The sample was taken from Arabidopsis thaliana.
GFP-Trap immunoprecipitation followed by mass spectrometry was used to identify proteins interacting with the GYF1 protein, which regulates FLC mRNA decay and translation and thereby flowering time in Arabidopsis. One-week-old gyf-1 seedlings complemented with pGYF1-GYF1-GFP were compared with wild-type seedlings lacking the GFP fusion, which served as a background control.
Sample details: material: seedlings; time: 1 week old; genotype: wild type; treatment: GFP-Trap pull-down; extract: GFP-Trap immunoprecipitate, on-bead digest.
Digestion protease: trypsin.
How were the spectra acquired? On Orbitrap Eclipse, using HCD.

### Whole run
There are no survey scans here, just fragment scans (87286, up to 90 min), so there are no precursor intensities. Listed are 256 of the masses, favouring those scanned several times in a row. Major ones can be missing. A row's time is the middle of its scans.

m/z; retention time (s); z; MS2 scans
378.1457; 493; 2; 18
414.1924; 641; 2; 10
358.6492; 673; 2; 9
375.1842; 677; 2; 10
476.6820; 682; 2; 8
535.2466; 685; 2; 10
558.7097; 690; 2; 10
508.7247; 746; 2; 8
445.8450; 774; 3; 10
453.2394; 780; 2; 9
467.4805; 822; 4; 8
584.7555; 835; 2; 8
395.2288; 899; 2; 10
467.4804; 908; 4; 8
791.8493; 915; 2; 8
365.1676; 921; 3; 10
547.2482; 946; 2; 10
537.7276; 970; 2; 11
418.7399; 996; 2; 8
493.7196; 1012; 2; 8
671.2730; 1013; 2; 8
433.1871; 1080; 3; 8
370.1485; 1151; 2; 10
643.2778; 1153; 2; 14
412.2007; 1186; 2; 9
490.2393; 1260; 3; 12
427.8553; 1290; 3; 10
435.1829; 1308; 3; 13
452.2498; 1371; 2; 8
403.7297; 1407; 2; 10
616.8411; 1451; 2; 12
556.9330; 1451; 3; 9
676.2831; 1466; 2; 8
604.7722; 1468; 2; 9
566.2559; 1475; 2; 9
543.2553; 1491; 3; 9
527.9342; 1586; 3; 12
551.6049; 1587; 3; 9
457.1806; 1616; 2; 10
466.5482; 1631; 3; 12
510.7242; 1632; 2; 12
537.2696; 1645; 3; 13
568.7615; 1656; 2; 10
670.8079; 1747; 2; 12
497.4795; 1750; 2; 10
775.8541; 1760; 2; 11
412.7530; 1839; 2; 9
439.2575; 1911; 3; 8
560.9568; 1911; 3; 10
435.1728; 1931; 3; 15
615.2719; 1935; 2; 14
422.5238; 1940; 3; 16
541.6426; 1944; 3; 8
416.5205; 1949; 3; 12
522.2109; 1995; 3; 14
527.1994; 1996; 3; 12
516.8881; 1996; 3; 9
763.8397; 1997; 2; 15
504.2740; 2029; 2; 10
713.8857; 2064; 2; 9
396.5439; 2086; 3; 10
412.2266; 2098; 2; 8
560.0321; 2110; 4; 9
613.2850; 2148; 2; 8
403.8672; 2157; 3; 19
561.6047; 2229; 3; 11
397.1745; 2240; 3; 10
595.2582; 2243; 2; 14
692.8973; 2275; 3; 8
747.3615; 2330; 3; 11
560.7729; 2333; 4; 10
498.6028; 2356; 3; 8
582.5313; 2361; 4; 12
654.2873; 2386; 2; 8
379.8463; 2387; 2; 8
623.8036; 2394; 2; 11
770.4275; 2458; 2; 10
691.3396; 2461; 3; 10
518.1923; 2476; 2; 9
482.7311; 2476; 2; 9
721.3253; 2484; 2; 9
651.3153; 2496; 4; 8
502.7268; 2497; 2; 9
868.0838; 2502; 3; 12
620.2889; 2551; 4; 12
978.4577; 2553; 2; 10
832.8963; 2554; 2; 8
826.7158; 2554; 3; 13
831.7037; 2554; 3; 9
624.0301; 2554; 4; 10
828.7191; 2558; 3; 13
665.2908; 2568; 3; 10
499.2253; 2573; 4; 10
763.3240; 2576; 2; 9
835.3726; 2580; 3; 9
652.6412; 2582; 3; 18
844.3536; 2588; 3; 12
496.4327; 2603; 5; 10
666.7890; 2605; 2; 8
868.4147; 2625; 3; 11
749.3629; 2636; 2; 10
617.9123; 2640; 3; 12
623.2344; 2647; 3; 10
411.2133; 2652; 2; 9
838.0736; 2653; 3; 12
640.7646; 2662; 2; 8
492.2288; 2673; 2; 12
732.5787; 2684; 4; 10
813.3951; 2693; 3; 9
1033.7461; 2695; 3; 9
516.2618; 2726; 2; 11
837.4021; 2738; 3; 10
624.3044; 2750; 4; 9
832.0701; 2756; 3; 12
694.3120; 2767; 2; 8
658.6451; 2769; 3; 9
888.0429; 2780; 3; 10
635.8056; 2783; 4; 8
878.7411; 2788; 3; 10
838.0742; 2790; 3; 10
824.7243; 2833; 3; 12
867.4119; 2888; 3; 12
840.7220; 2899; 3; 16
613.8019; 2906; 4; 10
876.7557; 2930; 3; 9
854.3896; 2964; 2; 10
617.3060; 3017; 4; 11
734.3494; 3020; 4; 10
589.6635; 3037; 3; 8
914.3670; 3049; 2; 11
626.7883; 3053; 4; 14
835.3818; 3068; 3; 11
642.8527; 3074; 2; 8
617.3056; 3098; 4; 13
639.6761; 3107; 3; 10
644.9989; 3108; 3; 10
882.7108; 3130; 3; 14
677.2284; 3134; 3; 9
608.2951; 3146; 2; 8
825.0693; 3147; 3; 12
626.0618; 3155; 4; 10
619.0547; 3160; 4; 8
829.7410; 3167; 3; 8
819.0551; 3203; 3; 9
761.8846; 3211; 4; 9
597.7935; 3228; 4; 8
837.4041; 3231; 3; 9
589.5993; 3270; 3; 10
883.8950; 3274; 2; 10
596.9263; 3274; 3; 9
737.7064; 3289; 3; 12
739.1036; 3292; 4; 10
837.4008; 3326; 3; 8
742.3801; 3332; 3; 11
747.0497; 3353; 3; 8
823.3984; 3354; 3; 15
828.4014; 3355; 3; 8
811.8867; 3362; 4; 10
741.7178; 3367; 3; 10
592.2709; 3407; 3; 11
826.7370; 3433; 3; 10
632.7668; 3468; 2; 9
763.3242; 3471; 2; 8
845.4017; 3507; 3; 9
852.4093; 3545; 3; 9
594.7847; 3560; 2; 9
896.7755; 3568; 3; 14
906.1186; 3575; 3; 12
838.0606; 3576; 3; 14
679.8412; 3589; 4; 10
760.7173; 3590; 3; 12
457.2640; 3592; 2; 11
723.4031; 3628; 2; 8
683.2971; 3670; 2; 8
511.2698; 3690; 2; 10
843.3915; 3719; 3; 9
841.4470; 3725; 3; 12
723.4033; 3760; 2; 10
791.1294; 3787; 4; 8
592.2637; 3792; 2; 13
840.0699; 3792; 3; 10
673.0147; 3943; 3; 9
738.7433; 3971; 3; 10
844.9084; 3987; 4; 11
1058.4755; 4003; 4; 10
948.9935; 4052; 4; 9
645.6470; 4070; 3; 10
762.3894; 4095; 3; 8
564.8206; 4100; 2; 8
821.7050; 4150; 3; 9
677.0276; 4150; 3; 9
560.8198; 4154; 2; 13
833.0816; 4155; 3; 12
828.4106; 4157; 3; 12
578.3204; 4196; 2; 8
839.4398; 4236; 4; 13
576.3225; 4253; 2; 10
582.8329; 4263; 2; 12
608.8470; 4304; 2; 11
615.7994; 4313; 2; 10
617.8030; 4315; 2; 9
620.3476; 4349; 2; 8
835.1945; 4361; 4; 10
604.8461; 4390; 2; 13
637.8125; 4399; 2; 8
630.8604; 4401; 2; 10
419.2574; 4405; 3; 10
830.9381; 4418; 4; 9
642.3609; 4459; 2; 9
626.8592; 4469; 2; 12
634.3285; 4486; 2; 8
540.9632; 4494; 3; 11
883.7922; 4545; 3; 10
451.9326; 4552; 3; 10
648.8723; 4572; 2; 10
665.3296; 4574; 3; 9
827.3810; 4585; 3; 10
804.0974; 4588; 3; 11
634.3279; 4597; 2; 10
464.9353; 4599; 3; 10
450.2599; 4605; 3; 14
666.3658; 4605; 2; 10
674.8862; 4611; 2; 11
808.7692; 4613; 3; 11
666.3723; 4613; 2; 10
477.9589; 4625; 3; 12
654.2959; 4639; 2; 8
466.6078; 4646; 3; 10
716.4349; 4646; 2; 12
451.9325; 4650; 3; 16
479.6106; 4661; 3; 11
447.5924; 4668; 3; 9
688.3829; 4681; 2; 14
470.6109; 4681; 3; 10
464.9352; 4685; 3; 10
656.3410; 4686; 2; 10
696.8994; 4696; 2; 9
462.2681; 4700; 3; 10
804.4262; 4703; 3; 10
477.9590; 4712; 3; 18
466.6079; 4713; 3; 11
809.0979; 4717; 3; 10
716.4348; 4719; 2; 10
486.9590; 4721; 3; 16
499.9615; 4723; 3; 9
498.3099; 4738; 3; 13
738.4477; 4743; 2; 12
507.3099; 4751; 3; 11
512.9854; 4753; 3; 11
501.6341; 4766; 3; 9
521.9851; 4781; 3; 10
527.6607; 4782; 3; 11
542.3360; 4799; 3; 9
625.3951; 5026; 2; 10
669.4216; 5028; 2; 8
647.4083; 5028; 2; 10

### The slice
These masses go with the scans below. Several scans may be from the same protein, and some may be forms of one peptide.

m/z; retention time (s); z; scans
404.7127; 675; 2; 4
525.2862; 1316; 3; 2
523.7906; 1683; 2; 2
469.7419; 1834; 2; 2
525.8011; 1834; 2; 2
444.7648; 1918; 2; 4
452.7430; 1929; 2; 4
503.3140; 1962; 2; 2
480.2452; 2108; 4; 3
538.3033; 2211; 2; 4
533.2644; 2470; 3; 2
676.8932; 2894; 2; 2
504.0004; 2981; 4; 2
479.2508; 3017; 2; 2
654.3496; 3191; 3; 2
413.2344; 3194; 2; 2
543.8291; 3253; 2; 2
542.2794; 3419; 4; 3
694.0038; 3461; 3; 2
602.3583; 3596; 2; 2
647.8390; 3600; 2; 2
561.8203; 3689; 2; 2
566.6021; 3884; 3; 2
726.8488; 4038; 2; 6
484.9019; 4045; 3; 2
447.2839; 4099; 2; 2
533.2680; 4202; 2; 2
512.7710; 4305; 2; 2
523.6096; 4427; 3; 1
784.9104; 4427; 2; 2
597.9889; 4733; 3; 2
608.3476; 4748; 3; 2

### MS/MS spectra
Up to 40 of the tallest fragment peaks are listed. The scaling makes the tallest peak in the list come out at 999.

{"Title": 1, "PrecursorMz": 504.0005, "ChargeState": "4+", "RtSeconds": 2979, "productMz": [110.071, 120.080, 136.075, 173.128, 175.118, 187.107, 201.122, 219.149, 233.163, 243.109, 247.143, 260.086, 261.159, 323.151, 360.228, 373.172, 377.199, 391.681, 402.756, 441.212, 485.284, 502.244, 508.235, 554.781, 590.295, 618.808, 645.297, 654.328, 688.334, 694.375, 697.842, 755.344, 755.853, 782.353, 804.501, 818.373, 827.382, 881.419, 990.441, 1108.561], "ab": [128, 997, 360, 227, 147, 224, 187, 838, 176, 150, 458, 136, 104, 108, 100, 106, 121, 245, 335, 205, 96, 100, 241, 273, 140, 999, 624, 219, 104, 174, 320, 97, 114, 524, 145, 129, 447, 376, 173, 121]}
Best match: VFLSGDSAGANIVHHMAMR (very high, 99%)
Peak identities: y1 175.118, y3 377.199, y4 508.235, y5 645.297, y5++ 323.151, y6 782.353, y6++ 391.681, y7 881.419, y7++ 441.212, y9 1108.561, y9++ 554.781, y10++ 590.295, y11++ 618.808, y12++ 654.328, y13++ 697.842, y14++ 755.344, y16++ 827.382, b2 247.143, b3 360.228, y16-H2O++ 818.373, b7-H2O 688.334, a2 219.149, LS-CO internal 173.128, LS internal 201.122, FL-CO internal 233.163, GAN internal 243.109, SGD internal 260.086, FL internal 261.159, LSGD internal 373.172, imm H 110.071, imm F 120.080

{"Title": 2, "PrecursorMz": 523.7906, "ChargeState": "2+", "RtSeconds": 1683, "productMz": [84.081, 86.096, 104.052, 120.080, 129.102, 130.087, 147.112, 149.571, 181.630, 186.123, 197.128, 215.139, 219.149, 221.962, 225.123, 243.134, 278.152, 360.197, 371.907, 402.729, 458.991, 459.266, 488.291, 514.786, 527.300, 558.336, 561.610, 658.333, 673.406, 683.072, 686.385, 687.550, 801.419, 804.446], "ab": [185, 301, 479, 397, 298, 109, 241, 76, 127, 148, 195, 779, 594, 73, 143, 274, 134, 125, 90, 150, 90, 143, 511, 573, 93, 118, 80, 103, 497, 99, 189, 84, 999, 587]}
Best match: ELMGKPLMK (very high, 99%)
Peak identities: y1 147.112, y2 278.152, y4 488.291, y6 673.406, y7 804.446, y7++ 402.729, y8++ 459.266, b2 243.134, y1-H2O 129.102, y1-NH3 130.087, b2-H2O 225.123, a2 215.139, parent-H2O++ 514.786, GK internal 186.123, imm K-NH3 84.081, imm L/I 86.096, imm M 104.052

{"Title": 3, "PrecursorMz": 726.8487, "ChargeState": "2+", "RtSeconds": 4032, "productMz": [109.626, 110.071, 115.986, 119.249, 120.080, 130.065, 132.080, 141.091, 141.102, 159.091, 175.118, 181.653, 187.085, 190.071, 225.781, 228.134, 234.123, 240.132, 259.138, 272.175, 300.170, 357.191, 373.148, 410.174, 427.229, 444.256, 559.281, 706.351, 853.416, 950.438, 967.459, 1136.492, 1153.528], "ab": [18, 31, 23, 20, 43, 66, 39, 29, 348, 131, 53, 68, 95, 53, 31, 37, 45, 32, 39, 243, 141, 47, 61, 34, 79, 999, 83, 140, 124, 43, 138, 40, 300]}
Best match: LWGENFFDPATR (very high, 99%)
Peak identities: y1 175.118, y4 444.256, y5 559.281, y6 706.351, y7 853.416, y8 967.459, y10 1153.528, b2 300.170, b3 357.191, y2-NH3 259.138, y4-NH3 427.229, y8-NH3 950.438, y10-NH3 1136.492, a2 272.175, WGE internal 373.148, imm F 120.080, imm W 159.091

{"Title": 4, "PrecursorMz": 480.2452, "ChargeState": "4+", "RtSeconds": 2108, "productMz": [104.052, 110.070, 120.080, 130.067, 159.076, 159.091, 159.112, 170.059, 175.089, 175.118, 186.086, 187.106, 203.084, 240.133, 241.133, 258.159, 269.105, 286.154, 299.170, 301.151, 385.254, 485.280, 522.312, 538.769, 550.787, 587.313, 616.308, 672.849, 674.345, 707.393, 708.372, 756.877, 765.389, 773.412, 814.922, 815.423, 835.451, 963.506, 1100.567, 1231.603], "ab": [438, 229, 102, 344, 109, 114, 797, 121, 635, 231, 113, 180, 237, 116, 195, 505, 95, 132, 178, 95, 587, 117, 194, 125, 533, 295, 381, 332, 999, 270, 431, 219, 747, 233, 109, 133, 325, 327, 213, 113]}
Best match: MASVNALMHQQGQHPLR (very high, 99%)
Peak identities: y1 175.118, y3 385.254, y4 522.312, y6 707.393, y7 835.451, y8 963.506, y9 1100.567, y9++ 550.787, y10 1231.603, y10++ 616.308, y11++ 672.849, y12++ 708.372, y13++ 765.389, y14++ 814.922, b2 203.084, y13-NH3++ 756.877, a2 175.089, AS internal 159.076, SV-CO internal 159.112, NA internal 186.086, SV internal 187.106, MH internal 269.105, NAL internal 299.170, SVN internal 301.151, imm M 104.052, imm H 110.070, y14++ isotope 815.423

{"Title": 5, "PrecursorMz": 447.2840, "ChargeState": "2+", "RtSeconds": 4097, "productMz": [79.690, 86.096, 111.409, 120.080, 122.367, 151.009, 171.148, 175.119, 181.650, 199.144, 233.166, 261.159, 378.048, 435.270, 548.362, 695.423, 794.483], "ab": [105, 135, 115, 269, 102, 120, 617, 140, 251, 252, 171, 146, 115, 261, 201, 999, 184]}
Best match: VVFILFR (very high, 99%)
Peak identities: y1 175.119, y3 435.270, y5 695.423, y6 794.483, b2 199.144, a2 171.148, FI-CO internal 233.166, FI internal 261.159, imm L/I 86.096, imm F 120.080

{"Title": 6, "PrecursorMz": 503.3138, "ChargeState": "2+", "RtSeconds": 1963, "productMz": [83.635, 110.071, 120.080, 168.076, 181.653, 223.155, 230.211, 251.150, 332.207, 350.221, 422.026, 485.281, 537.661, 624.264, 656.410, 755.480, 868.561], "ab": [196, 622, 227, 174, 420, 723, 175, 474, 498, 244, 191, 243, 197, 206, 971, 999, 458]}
Best match: HIVPIGTLR (high, 90%)
Peak identities: y6 656.410, y7 755.480, y8 868.561, b2 251.150, b3 350.221, b3-H2O 332.207, a2 223.155, imm H 110.071

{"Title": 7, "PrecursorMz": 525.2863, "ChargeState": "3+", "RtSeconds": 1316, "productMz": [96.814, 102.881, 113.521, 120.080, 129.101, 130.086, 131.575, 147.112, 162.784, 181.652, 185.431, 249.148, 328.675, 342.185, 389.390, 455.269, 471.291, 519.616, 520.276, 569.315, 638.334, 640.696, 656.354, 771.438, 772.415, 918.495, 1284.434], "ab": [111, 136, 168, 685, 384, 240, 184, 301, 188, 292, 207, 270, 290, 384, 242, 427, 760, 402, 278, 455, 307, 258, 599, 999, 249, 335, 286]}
Best match: RGQINSFGDKPGGLK (very high, 99%)
Peak identities: y1 147.112, y5 471.291, y8 771.438, y9 918.495, b3 342.185, b4 455.269, b5 569.315, b6 656.354, b6++ 328.675, y1-H2O 129.101, y1-NH3 130.086, b6-H2O 638.334, parent-NH3+++ 519.616, imm F 120.080

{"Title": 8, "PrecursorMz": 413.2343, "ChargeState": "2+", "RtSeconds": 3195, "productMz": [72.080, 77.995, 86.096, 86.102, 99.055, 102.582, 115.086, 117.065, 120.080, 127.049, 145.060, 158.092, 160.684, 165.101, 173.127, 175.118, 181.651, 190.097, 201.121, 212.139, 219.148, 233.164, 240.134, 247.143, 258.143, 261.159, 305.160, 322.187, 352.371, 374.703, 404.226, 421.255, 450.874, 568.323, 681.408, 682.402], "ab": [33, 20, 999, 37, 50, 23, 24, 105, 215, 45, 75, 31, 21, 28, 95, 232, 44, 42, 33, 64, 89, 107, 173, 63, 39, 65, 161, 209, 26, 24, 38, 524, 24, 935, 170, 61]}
Best match: GSLFVFR (very high, 99%)
Peak identities: y1 175.118, y2 322.187, y3 421.255, y4 568.323, y5 681.408, b2 145.060, b3 258.143, y1-NH3 158.092, y2-NH3 305.160, b2-H2O 127.049, b3-H2O 240.134, a2 117.065, parent-H2O++ 404.226, SL-CO internal 173.127, SL internal 201.121, FV-CO internal 219.148, LF-CO internal 233.164, FV internal 247.143, LF internal 261.159, imm V 72.080, imm L/I 86.096, imm F 120.080

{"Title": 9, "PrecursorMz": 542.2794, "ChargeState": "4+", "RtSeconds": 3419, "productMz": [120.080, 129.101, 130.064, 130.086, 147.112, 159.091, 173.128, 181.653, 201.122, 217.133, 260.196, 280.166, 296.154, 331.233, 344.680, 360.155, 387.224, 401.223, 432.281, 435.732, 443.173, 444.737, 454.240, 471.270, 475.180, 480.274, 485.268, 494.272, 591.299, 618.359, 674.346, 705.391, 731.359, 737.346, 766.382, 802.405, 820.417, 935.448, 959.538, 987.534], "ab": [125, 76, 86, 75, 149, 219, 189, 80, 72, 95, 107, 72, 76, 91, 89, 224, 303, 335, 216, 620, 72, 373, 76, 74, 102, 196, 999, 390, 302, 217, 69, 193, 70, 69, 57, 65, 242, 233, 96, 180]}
Best match: RAPEHPISVPFDDSWTALK (very high, 99%)
Peak identities: y1 147.112, y2 260.196, y3 331.233, y4 432.281, y5 618.359, y6 705.391, y7 820.417, y8 935.448, b4 454.240, b5 591.299, b5++ 296.154, b6++ 344.680, b7++ 401.223, b8++ 444.737, b9 987.534, b9++ 494.272, b13++ 731.359, y1-H2O 129.101, y1-NH3 130.086, y7-H2O 802.405, b8-H2O++ 435.732, b9-H2O++ 485.268, a9 959.538, IS-CO internal 173.128, IS internal 201.122, PFD internal 360.155, PFDD internal 475.180, imm F 120.080, imm W 159.091

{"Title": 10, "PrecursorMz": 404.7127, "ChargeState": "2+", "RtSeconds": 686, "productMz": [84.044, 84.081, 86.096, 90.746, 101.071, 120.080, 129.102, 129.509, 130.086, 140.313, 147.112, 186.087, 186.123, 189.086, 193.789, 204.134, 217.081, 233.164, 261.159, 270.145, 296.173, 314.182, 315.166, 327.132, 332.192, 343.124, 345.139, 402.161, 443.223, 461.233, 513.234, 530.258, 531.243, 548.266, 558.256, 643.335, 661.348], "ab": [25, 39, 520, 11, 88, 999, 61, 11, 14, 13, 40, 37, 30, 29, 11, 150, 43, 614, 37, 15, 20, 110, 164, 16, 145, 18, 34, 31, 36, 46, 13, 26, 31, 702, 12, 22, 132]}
Best match: FISEQGK (very high, 98%)
Peak identities: y1 147.112, y2 204.134, y3 332.192, y4 461.233, y5 548.266, y6 661.348, b2 261.159, y1-H2O 129.102, y1-NH3 130.086, y2-H2O 186.123, y3-H2O 314.182, y3-NH3 315.166, y4-H2O 443.223, y5-H2O 530.258, y5-NH3 531.243, y6-H2O 643.335, a2 233.164, QG internal 186.087, SE-CO internal 189.086, SE internal 217.081, SEQ internal 345.139, SEQG internal 402.161, imm E-H2O 84.044, imm K-NH3 84.081, imm L/I 86.096, imm Q 101.071, imm F 120.080

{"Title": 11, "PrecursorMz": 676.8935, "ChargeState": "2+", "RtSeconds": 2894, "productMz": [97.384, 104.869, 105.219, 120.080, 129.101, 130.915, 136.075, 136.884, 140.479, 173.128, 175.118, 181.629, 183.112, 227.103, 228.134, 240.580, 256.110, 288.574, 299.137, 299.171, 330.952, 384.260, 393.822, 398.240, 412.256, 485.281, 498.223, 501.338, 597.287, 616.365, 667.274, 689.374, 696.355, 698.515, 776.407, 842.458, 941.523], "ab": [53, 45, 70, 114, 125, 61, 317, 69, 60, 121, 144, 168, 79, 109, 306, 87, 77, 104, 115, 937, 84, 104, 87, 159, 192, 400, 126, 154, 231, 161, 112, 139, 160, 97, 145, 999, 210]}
Best match: INALVPEN(deam)GVVVK (very high, 98%)
Peak identities: y5 501.338, y6 616.365, y8 842.458, y9 941.523, b2 228.134, b3 299.171, b4 412.256, y1-H2O 129.101, a4 384.260, PE internal 227.103, NALV internal 398.240, PEN(deam)GVV internal 597.287

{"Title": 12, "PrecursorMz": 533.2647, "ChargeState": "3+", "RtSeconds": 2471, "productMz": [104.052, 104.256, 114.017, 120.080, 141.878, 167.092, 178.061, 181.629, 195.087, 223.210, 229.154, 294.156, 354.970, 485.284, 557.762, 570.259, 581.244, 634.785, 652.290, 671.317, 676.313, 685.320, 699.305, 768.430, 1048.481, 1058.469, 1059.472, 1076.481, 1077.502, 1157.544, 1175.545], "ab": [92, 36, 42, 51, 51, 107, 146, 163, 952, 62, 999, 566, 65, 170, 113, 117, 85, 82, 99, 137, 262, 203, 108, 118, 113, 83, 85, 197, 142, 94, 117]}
Best match: GHVFEEMQRPGTPL (very high, 99%)
Peak identities: y2 229.154, y7 768.430, y10 1157.544, b2 195.087, b3 294.156, b5 570.259, b6 699.305, b9++ 557.762, b11++ 634.785, b12++ 685.320, b12-H2O++ 676.313, a2 167.092, imm M 104.052, imm F 120.080

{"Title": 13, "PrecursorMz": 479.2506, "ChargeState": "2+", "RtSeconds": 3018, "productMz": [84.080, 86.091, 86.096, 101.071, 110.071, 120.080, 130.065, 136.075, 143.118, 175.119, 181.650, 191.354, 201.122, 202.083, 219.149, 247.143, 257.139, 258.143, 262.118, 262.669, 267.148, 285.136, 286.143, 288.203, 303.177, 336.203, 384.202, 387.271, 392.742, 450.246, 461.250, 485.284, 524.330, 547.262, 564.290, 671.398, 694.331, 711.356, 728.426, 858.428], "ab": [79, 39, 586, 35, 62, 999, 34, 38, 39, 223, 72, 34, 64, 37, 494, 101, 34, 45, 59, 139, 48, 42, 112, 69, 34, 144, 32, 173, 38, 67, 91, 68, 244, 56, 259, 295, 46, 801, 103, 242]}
Best match: VFFNFQR (very high, 99%)
Peak identities: y1 175.119, y2 303.177, y3 450.246, y4 564.290, y5 711.356, y6 858.428, b2 247.143, y4-NH3 547.262, y5-NH3 694.331, a2 219.149, FN internal 262.118, imm Q 101.071, imm F 120.080

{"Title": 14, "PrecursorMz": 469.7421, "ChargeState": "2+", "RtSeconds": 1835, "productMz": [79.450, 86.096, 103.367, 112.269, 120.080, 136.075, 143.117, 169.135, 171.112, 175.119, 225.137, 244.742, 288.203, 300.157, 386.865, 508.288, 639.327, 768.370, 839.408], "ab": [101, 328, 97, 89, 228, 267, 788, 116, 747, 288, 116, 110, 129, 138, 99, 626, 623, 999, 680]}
Best match: VAEMGYIR (very high, 99%)
Peak identities: y1 175.119, y2 288.203, y4 508.288, y5 639.327, y6 768.370, y7 839.408, b2 171.112, b3 300.157, a2 143.117, imm L/I 86.096, imm Y 136.075

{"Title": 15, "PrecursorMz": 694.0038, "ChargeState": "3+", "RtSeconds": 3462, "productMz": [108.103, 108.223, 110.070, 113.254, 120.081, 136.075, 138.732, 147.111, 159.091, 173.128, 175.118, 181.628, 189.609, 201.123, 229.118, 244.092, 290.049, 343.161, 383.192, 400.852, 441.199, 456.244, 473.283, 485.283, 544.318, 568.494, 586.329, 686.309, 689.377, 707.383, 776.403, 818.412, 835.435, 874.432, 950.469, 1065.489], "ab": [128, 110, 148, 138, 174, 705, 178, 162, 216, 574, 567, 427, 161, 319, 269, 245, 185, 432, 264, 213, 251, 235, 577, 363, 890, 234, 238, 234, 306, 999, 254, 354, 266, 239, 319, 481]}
Best match: VENLYEGPLDDQYANAIR (very high, 99%)
Peak identities: y1 175.118, y4 473.283, y5 544.318, y6 707.383, y7 835.435, y8 950.469, y9 1065.489, b2 229.118, b3 343.161, b4 456.244, y7-NH3 818.412, a2 201.123, EN internal 244.092, GPLD internal 383.192, PLDD internal 441.199, imm Y 136.075

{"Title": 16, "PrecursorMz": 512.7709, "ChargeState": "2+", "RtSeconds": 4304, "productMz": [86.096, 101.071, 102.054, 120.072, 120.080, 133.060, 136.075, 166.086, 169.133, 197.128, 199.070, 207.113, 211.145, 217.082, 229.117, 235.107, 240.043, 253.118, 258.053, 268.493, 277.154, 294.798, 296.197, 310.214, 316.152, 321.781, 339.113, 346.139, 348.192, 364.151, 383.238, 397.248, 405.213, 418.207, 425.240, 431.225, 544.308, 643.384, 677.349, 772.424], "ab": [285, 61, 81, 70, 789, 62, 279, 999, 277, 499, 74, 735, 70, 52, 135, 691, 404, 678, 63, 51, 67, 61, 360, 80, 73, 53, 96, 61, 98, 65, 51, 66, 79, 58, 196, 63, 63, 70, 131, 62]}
Best match: AYLPVVESF (very high, 99%)
Peak identities: y1 166.086, y2 253.118, y6 677.349, b2 235.107, b3 348.192, b5 544.308, b6 643.384, b7 772.424, y3-H2O 364.151, a2 207.113, PV-CO internal 169.133, PV internal 197.128, ES-H2O internal 199.070, LP internal 211.145, ES internal 217.082, VE internal 229.117, YL internal 277.154, PVV internal 296.197, LPV internal 310.214, VES internal 316.152, PVVE internal 425.240, imm L/I 86.096, imm E 102.054, imm F 120.080, imm Y 136.075

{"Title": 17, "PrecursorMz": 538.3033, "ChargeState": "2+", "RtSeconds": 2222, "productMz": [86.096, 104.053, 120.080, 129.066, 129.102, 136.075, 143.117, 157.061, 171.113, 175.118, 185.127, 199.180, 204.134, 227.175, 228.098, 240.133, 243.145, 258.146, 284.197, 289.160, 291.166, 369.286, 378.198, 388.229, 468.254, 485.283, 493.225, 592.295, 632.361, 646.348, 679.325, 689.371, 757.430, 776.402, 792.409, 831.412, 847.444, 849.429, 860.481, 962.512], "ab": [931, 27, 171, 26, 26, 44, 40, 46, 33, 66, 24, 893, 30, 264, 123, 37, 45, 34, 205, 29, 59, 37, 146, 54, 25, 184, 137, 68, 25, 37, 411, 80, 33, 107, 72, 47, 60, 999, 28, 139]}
Best match: IIGISVDSSGK (very high, 99%)
Peak identities: y2 204.134, y3 291.166, y4 378.198, y5 493.225, y6 592.295, y7 679.325, y8 792.409, y9 849.429, y10 962.512, b2 227.175, b3 284.197, y1-H2O 129.102, y9-H2O 831.412, a2 199.180, IG-CO internal 143.117, IG internal 171.113, GIS-H2O internal 240.133, GIS internal 258.146, imm L/I 86.096

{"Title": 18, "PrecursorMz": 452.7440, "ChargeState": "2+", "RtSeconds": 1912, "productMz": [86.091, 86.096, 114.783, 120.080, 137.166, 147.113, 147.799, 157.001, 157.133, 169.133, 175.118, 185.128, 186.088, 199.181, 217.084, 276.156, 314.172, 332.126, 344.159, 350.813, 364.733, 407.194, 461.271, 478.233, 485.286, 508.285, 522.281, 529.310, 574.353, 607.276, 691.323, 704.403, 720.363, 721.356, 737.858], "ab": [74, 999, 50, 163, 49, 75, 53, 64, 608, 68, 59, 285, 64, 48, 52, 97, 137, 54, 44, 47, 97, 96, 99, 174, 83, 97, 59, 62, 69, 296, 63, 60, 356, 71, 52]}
Best match: ALIEAMEK (very high, 99%)
Peak identities: y1 147.113, y2 276.156, y3 407.194, y4 478.233, y5 607.276, y6 720.363, b2 185.128, a2 157.133, IEA internal 314.172, EAM internal 332.126, imm L/I 86.096

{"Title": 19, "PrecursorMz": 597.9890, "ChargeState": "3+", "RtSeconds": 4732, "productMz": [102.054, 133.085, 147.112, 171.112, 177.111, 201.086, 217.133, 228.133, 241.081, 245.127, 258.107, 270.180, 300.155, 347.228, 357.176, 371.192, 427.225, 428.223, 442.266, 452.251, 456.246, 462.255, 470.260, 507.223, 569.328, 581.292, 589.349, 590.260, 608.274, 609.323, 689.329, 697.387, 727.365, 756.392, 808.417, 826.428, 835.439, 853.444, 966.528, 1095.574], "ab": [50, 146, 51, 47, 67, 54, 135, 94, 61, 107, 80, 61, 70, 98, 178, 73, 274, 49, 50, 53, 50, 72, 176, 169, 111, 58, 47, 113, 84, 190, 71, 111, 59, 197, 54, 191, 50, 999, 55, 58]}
Best match: LGVAEVQELPFFDTVK (very high, 99%)
Peak identities: y1 147.112, y3 347.228, y4 462.255, y5 609.323, y6 756.392, y7 853.444, y7++ 427.225, y8 966.528, y9 1095.574, b2 171.112, b3 270.180, b5 470.260, b6 569.328, b7 697.387, b8 826.428, y7-H2O 835.439, b5-H2O 452.251, b8-H2O 808.417, a5 442.266, AE internal 201.086, PF-CO internal 217.133, VQ internal 228.133, PF internal 245.127, QE internal 258.107, VAE internal 300.155, EVQ internal 357.176, QEL internal 371.192, PFFD internal 507.223, PFFDT internal 608.274, imm E 102.054

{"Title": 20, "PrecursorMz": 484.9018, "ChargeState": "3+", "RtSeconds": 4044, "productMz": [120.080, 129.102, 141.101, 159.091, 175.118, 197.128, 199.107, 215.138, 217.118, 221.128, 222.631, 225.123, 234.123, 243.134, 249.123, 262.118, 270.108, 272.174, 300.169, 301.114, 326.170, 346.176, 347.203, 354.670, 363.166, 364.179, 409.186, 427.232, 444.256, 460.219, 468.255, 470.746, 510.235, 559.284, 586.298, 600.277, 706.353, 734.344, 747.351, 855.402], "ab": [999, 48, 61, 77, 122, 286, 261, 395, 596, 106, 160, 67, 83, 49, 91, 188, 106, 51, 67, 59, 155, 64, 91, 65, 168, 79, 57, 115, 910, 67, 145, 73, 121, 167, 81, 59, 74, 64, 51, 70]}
Same neutral mass as scan 3, at another charge and at about the same time. Recurring here: that scan's b2, y1, y4, y5 and y6.
Best match: LWGENFFDPATR (very high, 99%)
Peak identities: y1 175.118, y3 347.203, y4 444.256, y4++ 222.631, y5 559.284, y6 706.353, b2 300.169, b5 600.277, b6 747.351, y4-NH3 427.232, a2 272.174, NF-CO internal 234.123, NF internal 262.118, GEN internal 301.114, NFF internal 409.186, imm F 120.080, imm W 159.091

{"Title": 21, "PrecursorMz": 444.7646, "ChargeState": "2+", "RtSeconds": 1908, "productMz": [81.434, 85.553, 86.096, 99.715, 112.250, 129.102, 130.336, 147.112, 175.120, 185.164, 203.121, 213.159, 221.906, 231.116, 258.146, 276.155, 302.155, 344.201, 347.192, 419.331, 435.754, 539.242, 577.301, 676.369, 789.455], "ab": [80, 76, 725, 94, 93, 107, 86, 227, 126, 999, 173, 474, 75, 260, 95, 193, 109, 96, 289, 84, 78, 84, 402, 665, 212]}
Best match: VLVMVAEK (very high, 99%)
Peak identities: y1 147.112, y2 276.155, y3 347.192, y5 577.301, y6 676.369, y7 789.455, b2 213.159, y1-H2O 129.102, y2-H2O 258.146, a2 185.164, VM-CO internal 203.121, VM internal 231.116, MVA internal 302.155, LVM internal 344.201, imm L/I 86.096

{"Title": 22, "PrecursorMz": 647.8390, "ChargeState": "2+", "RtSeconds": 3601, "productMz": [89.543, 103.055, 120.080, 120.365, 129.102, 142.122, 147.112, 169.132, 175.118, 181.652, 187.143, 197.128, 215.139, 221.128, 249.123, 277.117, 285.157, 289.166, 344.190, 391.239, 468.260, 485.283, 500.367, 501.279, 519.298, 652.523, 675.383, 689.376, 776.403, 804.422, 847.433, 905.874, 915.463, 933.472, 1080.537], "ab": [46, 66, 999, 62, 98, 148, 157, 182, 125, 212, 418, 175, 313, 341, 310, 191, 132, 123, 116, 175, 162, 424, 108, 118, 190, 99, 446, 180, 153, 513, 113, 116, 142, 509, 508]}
Best match: LTFEEGVQMLK (very high, 99%)
Peak identities: y1 147.112, y3 391.239, y4 519.298, y6 675.383, y7 804.422, y8 933.472, y9 1080.537, b2 215.139, y1-H2O 129.102, y8-H2O 915.463, b2-H2O 197.128, b3-H2O 344.190, a2 187.143, TF-CO internal 221.128, TF internal 249.123, FE internal 277.117, GVQ internal 285.157, imm F 120.080

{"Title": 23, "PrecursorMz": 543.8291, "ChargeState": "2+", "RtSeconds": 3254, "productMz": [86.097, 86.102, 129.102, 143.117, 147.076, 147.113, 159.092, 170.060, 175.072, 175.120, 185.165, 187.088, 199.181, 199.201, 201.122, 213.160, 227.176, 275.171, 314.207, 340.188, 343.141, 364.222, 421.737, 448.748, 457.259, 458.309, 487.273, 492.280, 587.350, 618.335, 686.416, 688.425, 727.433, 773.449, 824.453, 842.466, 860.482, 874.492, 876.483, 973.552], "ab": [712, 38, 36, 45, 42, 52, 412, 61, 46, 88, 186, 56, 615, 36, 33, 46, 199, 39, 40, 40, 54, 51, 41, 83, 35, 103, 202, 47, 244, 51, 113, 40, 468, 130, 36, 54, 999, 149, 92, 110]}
Best match: LLSSVEALVR (very high, 99%)
Peak identities: y1 175.120, y4 458.309, y5 587.350, y6 686.416, y7 773.449, y8 860.482, y9 973.552, b2 227.176, b3 314.207, y8-H2O 842.466, y8-H2O++ 421.737, a2 199.181, SS-CO internal 147.076, SS internal 175.072, LV-CO internal 185.165, LS internal 201.122, LV internal 213.160, imm L/I 86.097

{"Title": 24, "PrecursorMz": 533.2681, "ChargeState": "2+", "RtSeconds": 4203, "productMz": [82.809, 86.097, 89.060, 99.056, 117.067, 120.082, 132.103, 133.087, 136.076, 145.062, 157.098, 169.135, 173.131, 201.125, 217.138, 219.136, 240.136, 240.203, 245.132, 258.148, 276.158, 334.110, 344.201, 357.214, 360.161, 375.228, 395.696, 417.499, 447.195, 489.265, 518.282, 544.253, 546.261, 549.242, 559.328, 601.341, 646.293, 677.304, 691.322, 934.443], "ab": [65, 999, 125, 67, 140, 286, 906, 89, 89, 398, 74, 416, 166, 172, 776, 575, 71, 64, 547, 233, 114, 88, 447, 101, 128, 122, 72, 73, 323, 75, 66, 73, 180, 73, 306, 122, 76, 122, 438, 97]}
Best match: IMSDPFVGSL (very high, 99%)
Peak identities: y1 132.103, y2 219.136, y3 276.158, y4 375.228, b2 245.132, b4 447.195, b5 544.253, b6 691.322, b9 934.443, y2-H2O 201.125, y3-H2O 258.148, y4-H2O 357.214, y6-H2O 601.341, a2 217.138, GS-CO internal 117.067, GS internal 145.062, VG internal 157.098, MSD internal 334.110, PFV internal 344.201, DPF internal 360.161, imm L/I 86.097, imm F 120.082

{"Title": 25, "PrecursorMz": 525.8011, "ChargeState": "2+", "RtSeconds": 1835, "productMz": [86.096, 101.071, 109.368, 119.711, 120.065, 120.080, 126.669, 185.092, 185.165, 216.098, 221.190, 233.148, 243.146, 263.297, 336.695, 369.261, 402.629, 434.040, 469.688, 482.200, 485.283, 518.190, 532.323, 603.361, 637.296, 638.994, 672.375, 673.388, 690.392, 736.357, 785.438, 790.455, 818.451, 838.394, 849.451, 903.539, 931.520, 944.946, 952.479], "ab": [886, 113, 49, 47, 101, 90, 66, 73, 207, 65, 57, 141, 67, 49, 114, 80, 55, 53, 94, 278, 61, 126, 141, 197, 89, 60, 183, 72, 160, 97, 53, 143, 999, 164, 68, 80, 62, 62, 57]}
Best match: RVIYASQIT (very high, 99%)
Peak identities: y1 120.065, y2 233.148, b3 369.261, b4 532.323, b5 603.361, b6 690.392, b7 818.451, b8 931.520, b6-H2O 672.375, b6-H2O++ 336.695, a7 790.455, a8 903.539, SQ internal 216.098, imm L/I 86.096, imm Q 101.071

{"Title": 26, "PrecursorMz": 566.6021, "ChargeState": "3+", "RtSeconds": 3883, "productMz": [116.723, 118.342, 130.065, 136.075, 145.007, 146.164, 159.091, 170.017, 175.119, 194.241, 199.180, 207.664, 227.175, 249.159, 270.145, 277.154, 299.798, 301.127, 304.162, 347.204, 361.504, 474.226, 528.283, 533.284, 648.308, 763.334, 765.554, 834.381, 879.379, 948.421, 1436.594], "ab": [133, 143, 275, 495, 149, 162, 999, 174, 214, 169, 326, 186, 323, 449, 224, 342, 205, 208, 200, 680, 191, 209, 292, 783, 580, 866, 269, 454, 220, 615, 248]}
Best match: LYSSLWNADDWATR (very high, 98%)
Peak identities: y1 175.119, y3 347.204, y4 533.284, y5 648.308, y6 763.334, y7 834.381, y8 948.421, b2 277.154, a2 249.159, WN internal 301.127, imm Y 136.075, imm W 159.091

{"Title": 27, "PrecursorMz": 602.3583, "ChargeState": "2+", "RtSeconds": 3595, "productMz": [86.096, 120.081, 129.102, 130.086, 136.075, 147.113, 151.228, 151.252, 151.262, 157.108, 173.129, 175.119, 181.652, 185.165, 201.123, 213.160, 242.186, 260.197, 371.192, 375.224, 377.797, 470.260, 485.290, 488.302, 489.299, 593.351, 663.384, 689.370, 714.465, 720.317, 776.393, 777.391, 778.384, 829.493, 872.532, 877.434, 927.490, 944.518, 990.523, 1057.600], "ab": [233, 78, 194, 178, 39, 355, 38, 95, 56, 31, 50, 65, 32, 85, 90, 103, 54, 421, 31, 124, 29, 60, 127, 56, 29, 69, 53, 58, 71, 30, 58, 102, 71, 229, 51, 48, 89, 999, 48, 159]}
Best match: RFALLLDDLK (very high, 98%)
Peak identities: y1 147.113, y2 260.197, y3 375.224, b4 488.302, b6 714.465, b7 829.493, b8 944.518, b9 1057.600, y1-H2O 129.102, y1-NH3 130.086, y2-H2O 242.186, b8-NH3 927.490, parent-H2O++ 593.351, imm L/I 86.096, imm F 120.081

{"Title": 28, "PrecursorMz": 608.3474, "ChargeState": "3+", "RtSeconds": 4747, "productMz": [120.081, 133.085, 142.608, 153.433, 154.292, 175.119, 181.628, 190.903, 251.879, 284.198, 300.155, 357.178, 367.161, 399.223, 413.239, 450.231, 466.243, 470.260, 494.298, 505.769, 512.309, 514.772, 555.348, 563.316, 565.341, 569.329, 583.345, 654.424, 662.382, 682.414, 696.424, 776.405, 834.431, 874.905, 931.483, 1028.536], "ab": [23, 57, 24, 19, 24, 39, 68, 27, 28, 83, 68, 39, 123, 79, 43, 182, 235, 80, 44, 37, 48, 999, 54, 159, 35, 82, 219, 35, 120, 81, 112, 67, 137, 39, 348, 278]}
Best match: LGLIDALVPPGDVLSTSR (very high, 99%)
Peak identities: y1 175.119, y4 450.231, y5 563.316, y6 662.382, y8 834.431, y9 931.483, y9++ 466.243, y10 1028.536, y10++ 514.772, b3 284.198, b5 512.309, b6 583.345, b7 696.424, y10-H2O++ 505.769, b5-H2O 494.298, b6-H2O 565.341, a6 555.348, IDA internal 300.155, PPGD internal 367.161, GLID internal 399.223, LIDA internal 413.239

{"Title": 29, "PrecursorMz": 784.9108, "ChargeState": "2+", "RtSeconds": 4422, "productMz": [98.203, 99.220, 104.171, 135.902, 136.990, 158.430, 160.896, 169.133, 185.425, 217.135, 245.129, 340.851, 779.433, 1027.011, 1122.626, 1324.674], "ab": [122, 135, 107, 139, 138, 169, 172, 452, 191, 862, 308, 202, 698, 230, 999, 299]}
Best match: IMSDPFVGSLTFVR (low, 60%); alternatively other (low, 40%)
Peak identities: y7 779.433, y10 1122.626, y12 1324.674, b2 245.129, a2 217.135

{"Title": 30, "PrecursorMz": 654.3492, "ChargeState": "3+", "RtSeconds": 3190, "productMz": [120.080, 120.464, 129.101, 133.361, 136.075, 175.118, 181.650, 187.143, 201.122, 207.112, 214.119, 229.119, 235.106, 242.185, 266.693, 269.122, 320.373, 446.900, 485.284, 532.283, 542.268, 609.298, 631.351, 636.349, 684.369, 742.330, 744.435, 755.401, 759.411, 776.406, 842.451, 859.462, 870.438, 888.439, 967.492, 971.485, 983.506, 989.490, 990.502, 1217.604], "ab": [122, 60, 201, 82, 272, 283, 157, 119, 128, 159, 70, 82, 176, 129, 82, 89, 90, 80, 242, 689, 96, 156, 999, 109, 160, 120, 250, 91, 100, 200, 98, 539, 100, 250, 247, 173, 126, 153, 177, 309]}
Best match: YALKPDAETLDIVNTAAR (very high, 99%)
Peak identities: y1 175.118, y5 532.283, y6 631.351, y7 744.435, y8 859.462, b2 235.106, b8 888.439, b9 989.490, b11 1217.604, b11++ 609.298, b8-H2O 870.438, b9-H2O 971.485, a2 207.112, LD-CO internal 201.122, VN internal 214.119, LD internal 229.119, LK internal 242.185, imm Y 136.075, b9 isotope 990.502

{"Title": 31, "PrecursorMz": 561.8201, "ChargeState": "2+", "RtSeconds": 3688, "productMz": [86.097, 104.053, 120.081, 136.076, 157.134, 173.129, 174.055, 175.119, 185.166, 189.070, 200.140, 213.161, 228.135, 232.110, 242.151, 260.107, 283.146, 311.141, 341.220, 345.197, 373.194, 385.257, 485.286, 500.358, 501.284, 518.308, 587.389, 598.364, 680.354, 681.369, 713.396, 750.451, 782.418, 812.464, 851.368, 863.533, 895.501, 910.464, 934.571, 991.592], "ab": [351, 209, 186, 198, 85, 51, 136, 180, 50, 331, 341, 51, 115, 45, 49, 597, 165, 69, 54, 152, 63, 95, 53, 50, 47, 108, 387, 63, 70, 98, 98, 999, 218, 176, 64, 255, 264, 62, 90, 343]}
Best match: MGAIYSLIVR (very high, 99%)
Peak identities: y1 175.119, y4 500.358, y5 587.389, y6 750.451, y7 863.533, y8 934.571, y9 991.592, b2 189.070, b3 260.107, b4 373.194, a3 232.110, a4 345.197, IV-CO internal 185.166, IV internal 213.161, GAI internal 242.151, imm L/I 86.097, imm M 104.053, imm Y 136.076

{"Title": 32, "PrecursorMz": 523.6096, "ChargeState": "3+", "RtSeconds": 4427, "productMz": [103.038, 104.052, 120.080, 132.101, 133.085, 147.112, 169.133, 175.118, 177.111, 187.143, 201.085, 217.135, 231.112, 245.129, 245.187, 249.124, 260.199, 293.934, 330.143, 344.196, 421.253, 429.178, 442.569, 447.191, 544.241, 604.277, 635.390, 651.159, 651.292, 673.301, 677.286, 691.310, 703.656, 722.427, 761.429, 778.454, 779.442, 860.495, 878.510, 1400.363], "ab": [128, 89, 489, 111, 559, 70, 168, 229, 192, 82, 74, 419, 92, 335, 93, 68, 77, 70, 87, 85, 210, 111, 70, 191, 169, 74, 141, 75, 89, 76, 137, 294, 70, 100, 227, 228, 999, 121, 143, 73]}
Against scan 24, this peptide measures about 503.29 Da heavier. Recurring here: scan 24's b2, b4, b5 and b6. Moved by the same mass: scan 24's y1 to 635.390 (y5 here), y2 to 722.427 (y6 here), y3 to 779.442 (y7 here), y4 to 878.510 (y8 here).
Best match: IMSDPFVGSLTFVR (very high, 99%)
Peak identities: y1 175.118, y3 421.253, y5 635.390, y6 722.427, y7 779.442, y8 878.510, b2 245.129, b4 447.191, b5 544.241, b6 691.310, y7-H2O 761.429, y8-H2O 860.495, b4-H2O 429.178, b6-H2O 673.301, a2 217.135, TF-H2O internal 231.112, TF internal 249.124, PFV internal 344.196, imm M 104.052, imm F 120.080

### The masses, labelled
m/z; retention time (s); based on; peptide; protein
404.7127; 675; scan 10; FISEQGK; rps18
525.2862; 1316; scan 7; RGQINSFGDKPGGLK; CPEFG
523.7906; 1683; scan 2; ELMGKPLMK; LOS1
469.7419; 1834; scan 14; VAEMGYIR; PCNA (or a close relative)
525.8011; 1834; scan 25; RVIYASQIT; LOS1
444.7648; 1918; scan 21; VLVMVAEK; CXE12 (or a close relative)
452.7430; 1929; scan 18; ALIEAMEK; RPL14B
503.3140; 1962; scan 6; HIVPIGTLR; RFS6
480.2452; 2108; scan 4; MASVNALMHQQGQHPLR; UBP1C
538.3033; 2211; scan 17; IIGISVDSSGK; GLDP1
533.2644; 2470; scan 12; GHVFEEMQRPGTPL; LOS1
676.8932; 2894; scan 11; INALVPEN(deam)GVVVK; Serine/threonine-protein phosphatase (A0A7G2EP35)
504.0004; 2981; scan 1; VFLSGDSAGANIVHHMAMR; CXE12
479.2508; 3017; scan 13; VFFNFQR; PSAG
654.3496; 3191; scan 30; YALKPDAETLDIVNTAAR; hypothetical protein (A0A384KJY5)
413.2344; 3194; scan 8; GSLFVFR; PAP8
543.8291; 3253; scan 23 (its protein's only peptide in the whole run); LLSSVEALVR; FZL (rests on one peptide)
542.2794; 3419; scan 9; RAPEHPISVPFDDSWTALK; CXE12
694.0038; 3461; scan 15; VENLYEGPLDDQYANAIR; LOS1
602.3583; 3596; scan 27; RFALLLDDLK; PRXIIB
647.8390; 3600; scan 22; LTFEEGVQMLK; IBI1
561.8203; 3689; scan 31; MGAIYSLIVR; Serine/threonine-protein phosphatase (A0A7G2EP35)
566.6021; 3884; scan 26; LYSSLWNADDWATR; XTH4 (or a close relative)
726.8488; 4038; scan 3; LWGENFFDPATR; LOS1
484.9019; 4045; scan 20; LWGENFFDPATR; LOS1
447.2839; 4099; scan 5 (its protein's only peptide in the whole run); VVFILFR; FT (rests on one peptide)
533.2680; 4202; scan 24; IMSDPFVGSL; CPEFG
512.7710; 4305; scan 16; AYLPVVESF; LOS1
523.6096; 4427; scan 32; IMSDPFVGSLTFVR; CPEFG
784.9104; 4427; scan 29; IMSDPFVGSLTFVR (uncertain); CPEFG, if the peptide is right
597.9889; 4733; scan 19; LGVAEVQELPFFDTVK; GLDP1
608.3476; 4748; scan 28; LGLIDALVPPGDVLSTSR; AIM1

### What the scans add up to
- Scans 1, 9 and 21: 3 peptides of Probable carboxylesterase 12 (CXE12, Q9SMN0). These scans cover residues 114-132, 156-174 and 257-264 of its 324 residues. 1 of the peptides could also come from a close relative.
- Scans 2, 3, 12, 15, 16, 20 and 25: 6 peptides of Elongation factor 2 (LOS1, Q9ASR1). These scans cover residues 244-255, 311-319, 351-368, 712-720, 753-766 and 771-779 of its 843 residues.
- Scans 7, 24 and 32: 3 peptides of Elongation factor G, chloroplastic (CPEFG, Q9SI75). These scans cover residues 403-416 and 714-728 of its 783 residues. Scan 29 may belong here too.
- Scans 11 and 31: 2 peptides of Serine/threonine-protein phosphatase (AT9943_LOCUS11533, A0A7G2EP35). These scans cover residues 569-581 and 653-662 of its 1150 residues.
- Scans 17 and 19: 2 peptides of Glycine dehydrogenase (decarboxylating) 1, mitochondrial (GLDP1, Q94B78). These scans cover residues 368-378 and 445-460 of its 1037 residues.